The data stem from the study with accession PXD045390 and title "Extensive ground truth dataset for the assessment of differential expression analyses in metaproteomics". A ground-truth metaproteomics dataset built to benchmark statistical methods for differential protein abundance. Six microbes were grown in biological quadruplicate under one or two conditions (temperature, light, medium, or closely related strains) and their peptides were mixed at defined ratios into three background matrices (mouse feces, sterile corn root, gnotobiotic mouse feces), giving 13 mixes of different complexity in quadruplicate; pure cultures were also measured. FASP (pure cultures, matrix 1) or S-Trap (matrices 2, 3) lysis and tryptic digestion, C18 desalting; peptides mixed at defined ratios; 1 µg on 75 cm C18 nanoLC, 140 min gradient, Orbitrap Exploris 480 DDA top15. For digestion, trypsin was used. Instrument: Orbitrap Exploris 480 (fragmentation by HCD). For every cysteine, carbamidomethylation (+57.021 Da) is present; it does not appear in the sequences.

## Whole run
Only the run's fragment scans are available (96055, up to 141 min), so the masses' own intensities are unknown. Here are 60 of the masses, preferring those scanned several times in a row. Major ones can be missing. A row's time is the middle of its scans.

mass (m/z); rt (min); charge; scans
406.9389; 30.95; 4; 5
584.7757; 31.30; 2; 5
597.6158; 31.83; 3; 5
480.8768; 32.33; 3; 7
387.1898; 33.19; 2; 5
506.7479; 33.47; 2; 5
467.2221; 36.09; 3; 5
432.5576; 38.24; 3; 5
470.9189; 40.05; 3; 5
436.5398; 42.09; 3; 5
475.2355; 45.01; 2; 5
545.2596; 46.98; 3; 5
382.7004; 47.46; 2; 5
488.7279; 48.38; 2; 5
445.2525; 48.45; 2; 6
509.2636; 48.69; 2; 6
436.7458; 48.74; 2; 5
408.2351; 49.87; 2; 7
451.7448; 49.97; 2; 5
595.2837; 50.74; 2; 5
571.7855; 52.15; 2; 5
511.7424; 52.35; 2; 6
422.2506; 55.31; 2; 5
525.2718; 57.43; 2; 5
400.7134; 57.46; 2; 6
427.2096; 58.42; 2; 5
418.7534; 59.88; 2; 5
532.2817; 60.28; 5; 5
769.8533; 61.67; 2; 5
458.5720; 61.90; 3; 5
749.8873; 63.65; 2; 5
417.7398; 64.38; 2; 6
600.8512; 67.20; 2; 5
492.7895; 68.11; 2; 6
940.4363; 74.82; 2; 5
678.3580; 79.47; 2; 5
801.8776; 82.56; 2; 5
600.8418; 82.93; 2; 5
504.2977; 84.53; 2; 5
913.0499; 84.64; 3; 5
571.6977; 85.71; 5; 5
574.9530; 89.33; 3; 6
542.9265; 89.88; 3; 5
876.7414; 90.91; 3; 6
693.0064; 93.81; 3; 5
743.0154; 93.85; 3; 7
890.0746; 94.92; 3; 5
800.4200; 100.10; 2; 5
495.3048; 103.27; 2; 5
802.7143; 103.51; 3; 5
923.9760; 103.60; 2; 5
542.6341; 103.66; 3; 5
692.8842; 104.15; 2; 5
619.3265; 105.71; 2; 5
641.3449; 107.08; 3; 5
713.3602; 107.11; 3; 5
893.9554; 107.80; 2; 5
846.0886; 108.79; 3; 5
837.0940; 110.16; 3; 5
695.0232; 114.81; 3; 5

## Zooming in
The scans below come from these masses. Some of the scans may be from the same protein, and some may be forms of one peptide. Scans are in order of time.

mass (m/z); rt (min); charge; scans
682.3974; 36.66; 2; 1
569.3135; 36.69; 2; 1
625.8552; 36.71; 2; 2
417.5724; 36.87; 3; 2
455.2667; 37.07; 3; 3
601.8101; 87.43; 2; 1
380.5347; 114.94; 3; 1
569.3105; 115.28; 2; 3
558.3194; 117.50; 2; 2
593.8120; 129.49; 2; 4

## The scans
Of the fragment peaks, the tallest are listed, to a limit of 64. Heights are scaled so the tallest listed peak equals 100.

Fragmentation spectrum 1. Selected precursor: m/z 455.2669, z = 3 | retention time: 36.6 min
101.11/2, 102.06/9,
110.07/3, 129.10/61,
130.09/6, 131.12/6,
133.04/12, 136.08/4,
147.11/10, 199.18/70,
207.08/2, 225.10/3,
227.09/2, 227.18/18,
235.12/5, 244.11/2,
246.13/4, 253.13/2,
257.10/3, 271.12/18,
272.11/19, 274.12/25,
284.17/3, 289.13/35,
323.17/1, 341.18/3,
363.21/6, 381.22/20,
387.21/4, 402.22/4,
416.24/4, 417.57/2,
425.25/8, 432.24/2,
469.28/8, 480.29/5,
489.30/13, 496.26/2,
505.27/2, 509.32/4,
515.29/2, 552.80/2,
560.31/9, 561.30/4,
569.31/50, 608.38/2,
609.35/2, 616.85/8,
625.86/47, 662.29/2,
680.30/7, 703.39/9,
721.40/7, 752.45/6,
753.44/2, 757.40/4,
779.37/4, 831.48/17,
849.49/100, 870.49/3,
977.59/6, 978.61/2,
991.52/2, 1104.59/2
Putative peptide: ILCKPGSVKPHK
Probability correct: 99%
Alternative assignments: n/a
Marked peaks: y1+ = 147.11, y2+ = 284.17, y3+ = 381.22, y4+ = 509.32, y5+ = 608.38, y7+ = 752.45, y8+ = 849.49, y8++ = 425.25, y9+ = 977.59, y9++ = 489.30, y10++ = 569.31, y11++ = 625.86, y11+++ = 417.57, b2+ = 227.18, b3+ = 387.21, b11++ = 609.35, y1-H2O+ = 129.10, y1-NH3+ = 130.09, y3-H2O+ = 363.21, y8-H2O+ = 831.48, y8-H2O++ = 416.24, y9-H2O++ = 480.29, y10-H2O++ = 560.31, y11-H2O++ = 616.85, a2+ = 199.18, int(PH) = 235.12, int(LC-CO) = 246.13, int(LC) = 274.12, int(CK) = 289.13, int(PGSV) = 341.18, int(LCK) = 402.22, int(PGSVK) = 469.28, immonium K = 101.11, immonium H = 110.07, immonium C(cam) = 133.04

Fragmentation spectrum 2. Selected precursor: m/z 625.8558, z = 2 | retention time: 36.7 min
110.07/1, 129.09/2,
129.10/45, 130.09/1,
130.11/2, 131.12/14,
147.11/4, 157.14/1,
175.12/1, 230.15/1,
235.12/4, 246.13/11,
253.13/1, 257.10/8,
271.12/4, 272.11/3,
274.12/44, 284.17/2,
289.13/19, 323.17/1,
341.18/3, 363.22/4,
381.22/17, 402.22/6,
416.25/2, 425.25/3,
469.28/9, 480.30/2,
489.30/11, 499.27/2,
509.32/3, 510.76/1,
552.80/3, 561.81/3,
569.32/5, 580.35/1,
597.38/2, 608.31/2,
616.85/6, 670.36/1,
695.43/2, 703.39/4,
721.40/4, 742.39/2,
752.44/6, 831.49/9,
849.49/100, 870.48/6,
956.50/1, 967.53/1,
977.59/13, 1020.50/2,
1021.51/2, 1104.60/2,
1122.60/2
Against scan 1, this peptide measures about 113.08 Da lighter. The peaks in common include scan 1's y3+, y4+, y7+, y8+, y8++, y9+, y9++ and y10++. Shifted by that mass, divided by the ion's charge: that scan's b3+ to 274.12 (b2+ here), b11++ to 552.80 (b10++ here).
Putative peptide: LCKPGSVKPHK
Probability correct: 99%
Alternative assignments: n/a
Marked peaks: y1+ = 147.11, y2+ = 284.17, y3+ = 381.22, y4+ = 509.32, y6+ = 695.43, y7+ = 752.44, y8+ = 849.49, y8++ = 425.25, y9+ = 977.59, y9++ = 489.30, y10++ = 569.32, b2+ = 274.12, b3+ = 402.22, b4+ = 499.27, b7+ = 742.39, b8+ = 870.48, b9+ = 967.53, b10+ = 1104.60, b10++ = 552.80, y1-H2O+ = 129.10, y1-NH3+ = 130.09, y3-H2O+ = 363.22, y8-H2O+ = 831.49, y8-H2O++ = 416.25, y9-H2O++ = 480.30, a2+ = 246.13, precursor-H2O++ = 616.85, int(PH) = 235.12, int(CK) = 289.13, int(PGSV) = 341.18, int(PGSVK) = 469.28, immonium H = 110.07, y1-H2O+ M+1 = 130.11

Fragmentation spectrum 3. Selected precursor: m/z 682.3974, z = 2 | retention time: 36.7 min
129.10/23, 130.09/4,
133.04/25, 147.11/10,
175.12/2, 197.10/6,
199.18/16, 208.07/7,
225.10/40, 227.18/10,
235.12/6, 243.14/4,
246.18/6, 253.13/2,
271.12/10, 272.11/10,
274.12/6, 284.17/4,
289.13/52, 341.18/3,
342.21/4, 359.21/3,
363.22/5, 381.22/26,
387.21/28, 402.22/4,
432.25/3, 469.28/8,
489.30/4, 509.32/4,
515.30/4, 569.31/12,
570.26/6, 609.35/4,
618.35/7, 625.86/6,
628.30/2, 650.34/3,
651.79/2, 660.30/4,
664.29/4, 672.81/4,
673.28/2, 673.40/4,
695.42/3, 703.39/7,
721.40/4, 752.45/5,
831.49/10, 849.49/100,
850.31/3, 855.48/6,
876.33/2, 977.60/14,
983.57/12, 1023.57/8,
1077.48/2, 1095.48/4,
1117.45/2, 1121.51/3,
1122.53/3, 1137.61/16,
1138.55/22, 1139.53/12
The same neutral mass as scan 1, in a different charge state and at about the same time. Shared peaks include scan 1's y3+, y4+, y7+, y8+, y9+, y9++, y10++ and y11++.
Putative peptide: ILCKPGSVKPHK
Probability correct: 99%
Alternative assignments: n/a
Marked peaks: y1+ = 147.11, y2+ = 284.17, y3+ = 381.22, y4+ = 509.32, y6+ = 695.42, y7+ = 752.45, y8+ = 849.49, y9+ = 977.60, y9++ = 489.30, y10+ = 1137.61, y10++ = 569.31, y11++ = 625.86, b2+ = 227.18, b3+ = 387.21, b4+ = 515.30, b8+ = 855.48, b9+ = 983.57, b11++ = 609.35, y1-H2O+ = 129.10, y1-NH3+ = 130.09, y3-H2O+ = 363.22, y8-H2O+ = 831.49, a2+ = 199.18, a3+ = 359.21, precursor-H2O++ = 673.40, int(PH) = 235.12, int(LC) = 274.12, int(CK) = 289.13, int(PGSV) = 341.18, int(LCK) = 402.22, int(PGSVK) = 469.28, immonium C(cam) = 133.04

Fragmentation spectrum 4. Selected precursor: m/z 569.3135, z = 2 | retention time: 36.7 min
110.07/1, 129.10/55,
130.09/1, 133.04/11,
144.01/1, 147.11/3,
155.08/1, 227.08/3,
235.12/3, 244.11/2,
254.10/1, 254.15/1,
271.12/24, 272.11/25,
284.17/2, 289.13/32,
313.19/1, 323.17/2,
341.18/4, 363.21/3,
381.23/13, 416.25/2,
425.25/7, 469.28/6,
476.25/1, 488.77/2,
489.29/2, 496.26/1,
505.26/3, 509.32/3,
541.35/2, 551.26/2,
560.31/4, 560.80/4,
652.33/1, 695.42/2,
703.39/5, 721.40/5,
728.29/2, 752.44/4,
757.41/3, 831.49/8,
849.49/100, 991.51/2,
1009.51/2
Against scan 2, the neutral mass is about 113.08 Da lighter. Shared peaks include that scan's y1+, y2+, y3+, y4+, y6+, y7+, y8+ and y8++. Shifted by that mass, divided by the ion's charge: that scan's b3+ to 289.13 (b2+ here), b8+ to 757.41 (b7+ here), b10+ to 991.51 (b9+ here), b10++ to 496.26 (b9++ here).
Putative peptide: CKPGSVKPHK
Probability correct: 99%
Alternative assignments: n/a
Marked peaks: y1+ = 147.11, y2+ = 284.17, y3+ = 381.23, y4+ = 509.32, y6+ = 695.42, y7+ = 752.44, y8+ = 849.49, y8++ = 425.25, b2+ = 289.13, b7+ = 757.41, b9+ = 991.51, b9++ = 496.26, y1-H2O+ = 129.10, y1-NH3+ = 130.09, y3-H2O+ = 363.21, y8-H2O+ = 831.49, y8-H2O++ = 416.25, b2-H2O+ = 271.12, b2-NH3+ = 272.11, a1+ = 133.04, precursor-H2O++ = 560.31, precursor-NH3++ = 560.80, int(PG) = 155.08, int(PH) = 235.12, int(PGSV) = 341.18, int(PGSVK) = 469.28, immonium H = 110.07

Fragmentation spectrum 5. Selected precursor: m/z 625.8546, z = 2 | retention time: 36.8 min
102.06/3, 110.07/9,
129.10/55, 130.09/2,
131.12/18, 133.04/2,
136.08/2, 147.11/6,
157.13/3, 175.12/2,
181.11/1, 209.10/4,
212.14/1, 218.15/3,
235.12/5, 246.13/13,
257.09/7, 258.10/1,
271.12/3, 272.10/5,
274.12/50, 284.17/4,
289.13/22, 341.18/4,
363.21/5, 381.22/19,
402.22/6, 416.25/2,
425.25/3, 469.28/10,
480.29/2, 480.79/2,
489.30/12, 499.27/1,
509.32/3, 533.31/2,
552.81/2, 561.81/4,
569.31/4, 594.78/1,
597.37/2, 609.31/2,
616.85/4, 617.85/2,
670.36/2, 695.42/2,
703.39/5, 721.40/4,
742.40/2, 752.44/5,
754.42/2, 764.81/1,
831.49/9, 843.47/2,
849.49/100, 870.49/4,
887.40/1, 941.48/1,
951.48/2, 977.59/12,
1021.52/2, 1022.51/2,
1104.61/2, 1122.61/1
Same precursor as scan 2 and at about the same time. Shared peaks include scan 2's y4+, y6+, y7+, y8+, y8++, y9+, y9++ and y10++.
Putative peptide: LCKPGSVKPHK
Probability correct: 99%
Alternative assignments: n/a
Marked peaks: y1+ = 147.11, y2+ = 284.17, y3+ = 381.22, y4+ = 509.32, y6+ = 695.42, y7+ = 752.44, y8+ = 849.49, y8++ = 425.25, y9+ = 977.59, y9++ = 489.30, y10++ = 569.31, b2+ = 274.12, b3+ = 402.22, b4+ = 499.27, b7+ = 742.40, b8+ = 870.49, b10+ = 1104.61, b10++ = 552.81, y1-H2O+ = 129.10, y1-NH3+ = 130.09, y3-H2O+ = 363.21, y8-H2O+ = 831.49, y8-H2O++ = 416.25, y9-H2O++ = 480.29, y9-NH3++ = 480.79, a2+ = 246.13, precursor-H2O++ = 616.85, int(PH) = 235.12, int(CK) = 289.13, int(PGSV) = 341.18, int(PGSVK) = 469.28, immonium H = 110.07, immonium C(cam) = 133.04

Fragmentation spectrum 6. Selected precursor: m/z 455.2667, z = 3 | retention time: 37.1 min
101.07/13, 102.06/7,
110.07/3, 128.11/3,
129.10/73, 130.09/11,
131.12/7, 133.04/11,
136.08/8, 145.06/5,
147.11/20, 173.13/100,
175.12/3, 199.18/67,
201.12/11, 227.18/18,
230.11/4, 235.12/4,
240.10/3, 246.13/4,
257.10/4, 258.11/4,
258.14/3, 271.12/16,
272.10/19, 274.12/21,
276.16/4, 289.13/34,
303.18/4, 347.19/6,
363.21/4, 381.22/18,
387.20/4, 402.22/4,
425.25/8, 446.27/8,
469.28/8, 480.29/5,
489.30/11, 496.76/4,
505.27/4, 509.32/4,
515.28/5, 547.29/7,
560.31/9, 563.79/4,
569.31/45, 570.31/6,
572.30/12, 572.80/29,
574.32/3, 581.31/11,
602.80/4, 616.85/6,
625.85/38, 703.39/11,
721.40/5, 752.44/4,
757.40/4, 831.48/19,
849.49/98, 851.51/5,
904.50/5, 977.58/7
The same precursor as scan 1 and at about the same time. Shared peaks include that scan's y4+, y7+, y8+, y8++, y9+, y9++, y10++ and y11++.
Putative peptide: ILCKPGSVKPHK
Probability correct: 99%
Alternative assignments: n/a
Marked peaks: y1+ = 147.11, y3+ = 381.22, y4+ = 509.32, y7+ = 752.44, y8+ = 849.49, y8++ = 425.25, y9+ = 977.58, y9++ = 489.30, y10++ = 569.31, y11++ = 625.85, b2+ = 227.18, b3+ = 387.20, y1-H2O+ = 129.10, y1-NH3+ = 130.09, y3-H2O+ = 363.21, y8-H2O+ = 831.48, y9-H2O++ = 480.29, y10-H2O++ = 560.31, y11-H2O++ = 616.85, a2+ = 199.18, int(GS) = 145.06, int(PH) = 235.12, int(LC-CO) = 246.13, int(LC) = 274.12, int(CK) = 289.13, int(LCK) = 402.22, int(PGSVK) = 469.28, immonium H = 110.07, immonium C(cam) = 133.04

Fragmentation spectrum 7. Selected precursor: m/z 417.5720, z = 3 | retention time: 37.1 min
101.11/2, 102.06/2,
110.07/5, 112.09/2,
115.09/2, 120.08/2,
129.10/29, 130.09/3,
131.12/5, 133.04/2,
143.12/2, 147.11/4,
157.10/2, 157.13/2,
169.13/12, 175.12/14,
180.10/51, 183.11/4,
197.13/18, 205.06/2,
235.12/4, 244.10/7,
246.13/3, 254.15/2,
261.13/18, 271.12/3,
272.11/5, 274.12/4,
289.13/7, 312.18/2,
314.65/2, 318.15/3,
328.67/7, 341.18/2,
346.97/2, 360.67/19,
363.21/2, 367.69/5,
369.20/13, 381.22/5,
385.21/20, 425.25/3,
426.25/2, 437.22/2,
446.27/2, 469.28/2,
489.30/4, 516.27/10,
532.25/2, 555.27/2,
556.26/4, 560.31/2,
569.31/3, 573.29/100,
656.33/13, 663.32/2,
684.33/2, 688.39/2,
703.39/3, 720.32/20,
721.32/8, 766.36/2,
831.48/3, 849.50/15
The same neutral mass as scan 5, at another charge and at about the same time. Recurring here: scan 5's b2+, y1+, y3+, y8+, y8++, y9++ and y10++.
Putative peptide: LCKPGSVKPHK
Probability correct: 85%
Alternative assignments: n/a
Marked peaks: y1+ = 147.11, y3+ = 381.22, y8+ = 849.50, y8++ = 425.25, y9++ = 489.30, y10++ = 569.31, b2+ = 274.12, y1-H2O+ = 129.10, y1-NH3+ = 130.09, y8-H2O+ = 831.48, y10-H2O++ = 560.31, a2+ = 246.13, immonium K = 101.11, immonium H = 110.07, immonium C(cam) = 133.04

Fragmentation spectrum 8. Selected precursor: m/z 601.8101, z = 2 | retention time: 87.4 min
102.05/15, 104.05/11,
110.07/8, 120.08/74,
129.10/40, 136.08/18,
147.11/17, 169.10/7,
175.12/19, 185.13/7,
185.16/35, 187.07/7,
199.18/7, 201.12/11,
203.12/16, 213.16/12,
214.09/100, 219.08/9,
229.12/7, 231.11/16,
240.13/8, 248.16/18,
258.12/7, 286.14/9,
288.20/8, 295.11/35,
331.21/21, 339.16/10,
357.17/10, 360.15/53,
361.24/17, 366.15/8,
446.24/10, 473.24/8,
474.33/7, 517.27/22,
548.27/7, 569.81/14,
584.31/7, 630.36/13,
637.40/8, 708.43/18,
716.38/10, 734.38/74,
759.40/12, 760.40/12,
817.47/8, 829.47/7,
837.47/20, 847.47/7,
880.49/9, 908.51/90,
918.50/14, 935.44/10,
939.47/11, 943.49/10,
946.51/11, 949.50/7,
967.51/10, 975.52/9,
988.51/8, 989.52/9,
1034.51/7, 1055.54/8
Putative peptide: FM[+15.9949]AEAYILTK
Probability correct: 99%
Alternative assignments: n/a
Marked peaks: y1+ = 147.11, y2+ = 248.16, y3+ = 361.24, y6+ = 708.43, y7+ = 837.47, y8+ = 908.51, y9+ = 1055.54, b2+ = 295.11, b3+ = 366.15, y1-H2O+ = 129.10, b2-CH4SO+ = 231.11, precursor-CH4SO++ = 569.81, immonium E = 102.05, immonium M = 104.05, immonium F = 120.08, immonium Y = 136.08
Another precursor seems to contribute: VIDEKEVEVEIADGVR, 3+, precursor 600.65. Ions: y1+ = 175.12, b2+ = 213.16, y3+ = 331.21, y4+ = 446.24, y5+ = 517.27, y6+ = 630.36, y7+ = 759.40

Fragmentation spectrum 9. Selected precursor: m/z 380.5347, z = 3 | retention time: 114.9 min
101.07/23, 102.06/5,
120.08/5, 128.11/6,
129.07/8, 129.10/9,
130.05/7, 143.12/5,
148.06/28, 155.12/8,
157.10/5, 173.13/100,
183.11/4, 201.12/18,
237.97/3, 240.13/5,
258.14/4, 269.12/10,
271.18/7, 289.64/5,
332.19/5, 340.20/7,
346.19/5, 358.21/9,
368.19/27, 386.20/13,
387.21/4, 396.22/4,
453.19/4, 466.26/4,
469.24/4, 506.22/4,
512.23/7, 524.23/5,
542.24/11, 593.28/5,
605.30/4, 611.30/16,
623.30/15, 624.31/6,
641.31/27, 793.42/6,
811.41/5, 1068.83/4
Putative peptide: TVGAGIVASIVE with an aluminium ion in place of three protons (+23.958 Da); the site is not settled
Probability correct: 90%
Alternative assignments: n/a
Marked peaks: y5+ = 542.24, y6+ = 641.31, y8+ = 811.41, b2+ = 201.12, b3+ = 258.14, b5+ = 386.20, y4-H2O+ = 453.19, y5-H2O+ = 524.23, y6-H2O+ = 623.30, b2-H2O+ = 183.11, b3-H2O+ = 240.13, b5-H2O+ = 368.19, a2+ = 173.13, a5+ = 358.21, int(GA-CO) = 101.07, int(GA) = 129.07, int(VG-CO) = 129.10, int(VG) = 157.10

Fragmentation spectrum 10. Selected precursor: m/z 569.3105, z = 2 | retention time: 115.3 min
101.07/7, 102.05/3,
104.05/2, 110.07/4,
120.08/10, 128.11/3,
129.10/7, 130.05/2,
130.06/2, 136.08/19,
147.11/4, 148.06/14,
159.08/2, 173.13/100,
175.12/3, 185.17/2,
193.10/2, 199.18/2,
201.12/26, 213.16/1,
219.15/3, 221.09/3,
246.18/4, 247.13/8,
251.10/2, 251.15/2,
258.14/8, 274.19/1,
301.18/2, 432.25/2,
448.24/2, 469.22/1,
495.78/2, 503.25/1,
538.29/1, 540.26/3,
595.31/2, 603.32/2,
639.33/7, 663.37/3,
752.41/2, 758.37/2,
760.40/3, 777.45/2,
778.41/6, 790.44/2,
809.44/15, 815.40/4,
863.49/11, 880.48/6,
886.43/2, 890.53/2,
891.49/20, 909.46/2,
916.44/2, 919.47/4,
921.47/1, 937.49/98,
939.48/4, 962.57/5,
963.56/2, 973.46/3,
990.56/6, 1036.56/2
Putative peptide: unassigned

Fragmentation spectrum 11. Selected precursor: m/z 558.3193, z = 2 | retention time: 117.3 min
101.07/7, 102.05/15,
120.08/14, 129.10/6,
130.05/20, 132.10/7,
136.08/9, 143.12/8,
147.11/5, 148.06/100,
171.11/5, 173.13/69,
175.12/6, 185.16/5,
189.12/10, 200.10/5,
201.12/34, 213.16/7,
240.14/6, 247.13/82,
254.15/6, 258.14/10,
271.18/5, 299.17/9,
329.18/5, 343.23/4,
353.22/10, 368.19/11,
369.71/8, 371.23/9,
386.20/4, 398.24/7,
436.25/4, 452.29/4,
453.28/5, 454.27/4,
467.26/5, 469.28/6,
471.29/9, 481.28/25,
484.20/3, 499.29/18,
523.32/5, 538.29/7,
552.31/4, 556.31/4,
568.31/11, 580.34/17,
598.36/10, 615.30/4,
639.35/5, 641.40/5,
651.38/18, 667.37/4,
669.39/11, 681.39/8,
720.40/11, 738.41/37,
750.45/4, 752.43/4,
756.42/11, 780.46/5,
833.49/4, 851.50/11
Against scan 9, this peptide measures about 23.96 Da lighter. Shared peaks include scan 9's b2+, b3+ and b5+.
Putative peptide: TVGAGIVASIVE
Probability correct: 99%
Alternative assignments: n/a
Marked peaks: y1+ = 148.06, y2+ = 247.13, b2+ = 201.12, b3+ = 258.14, b4+ = 329.18, b5+ = 386.20, b6+ = 499.29, b7+ = 598.36, b8+ = 669.39, b9+ = 756.42, y1-H2O+ = 130.05, b3-H2O+ = 240.14, b5-H2O+ = 368.19, b6-H2O+ = 481.28, b7-H2O+ = 580.34, b8-H2O+ = 651.38, b9-H2O+ = 738.41, b10-H2O+ = 851.50, a2+ = 173.13, a6+ = 471.29, a8+ = 641.40, int(GI-CO) = 143.12, int(GI) = 171.11, int(IV-CO) = 185.16, int(IV) = 213.16, int(GAGI) = 299.17, immonium E = 102.05

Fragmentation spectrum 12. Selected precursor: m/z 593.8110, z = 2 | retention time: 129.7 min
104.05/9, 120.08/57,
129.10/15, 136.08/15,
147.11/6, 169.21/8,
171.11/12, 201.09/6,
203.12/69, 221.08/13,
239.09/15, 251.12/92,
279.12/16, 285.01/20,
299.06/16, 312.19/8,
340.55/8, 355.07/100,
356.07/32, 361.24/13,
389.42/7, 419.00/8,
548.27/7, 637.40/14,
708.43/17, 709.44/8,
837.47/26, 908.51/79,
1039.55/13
Relative to scan 8, this peptide measures about 16.00 Da lighter. Shared peaks include that scan's y1+, y3+, y6+, y7+ and y8+. Moved by the same mass: scan 8's b2+ to 279.12, y9+ to 1039.55.
Putative peptide: FMAEAYILTK
Probability correct: 99%
Alternative assignments: n/a
Marked peaks: y1+ = 147.11, y3+ = 361.24, y5+ = 637.40, y6+ = 708.43, y7+ = 837.47, y8+ = 908.51, y9+ = 1039.55, b2+ = 279.12, y1-H2O+ = 129.10, a2+ = 251.12, int(AE) = 201.09, immonium M = 104.05, immonium F = 120.08, immonium Y = 136.08

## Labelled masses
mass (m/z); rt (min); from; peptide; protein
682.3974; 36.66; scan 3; ILCKPGSVKPHK; tuf1
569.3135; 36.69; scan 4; CKPGSVKPHK; tuf1
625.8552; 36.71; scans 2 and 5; LCKPGSVKPHK; tuf1
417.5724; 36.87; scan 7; LCKPGSVKPHK; tuf1
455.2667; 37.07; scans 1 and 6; ILCKPGSVKPHK; tuf1
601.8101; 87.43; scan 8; FM[+15.9949]AEAYILTK; tuf1
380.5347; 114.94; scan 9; TVGAGIVASIVE, carrying an aluminium ion in place of three protons (+23.958 Da) at an undetermined site; tuf1
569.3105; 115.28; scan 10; unknown; -
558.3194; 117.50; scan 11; TVGAGIVASIVE; tuf1
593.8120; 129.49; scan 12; FMAEAYILTK; tuf1

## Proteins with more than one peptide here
- Scans 1, 2, 3, 4, 5, 6, 7, 8, 9, 11 and 12: 5 peptides of Elongation factor Tu (tuf1, Q1MIE3, Rhizobium johnstonii). These scans cover residues 289-300, 302-311 and 380-391 of its 391 residues.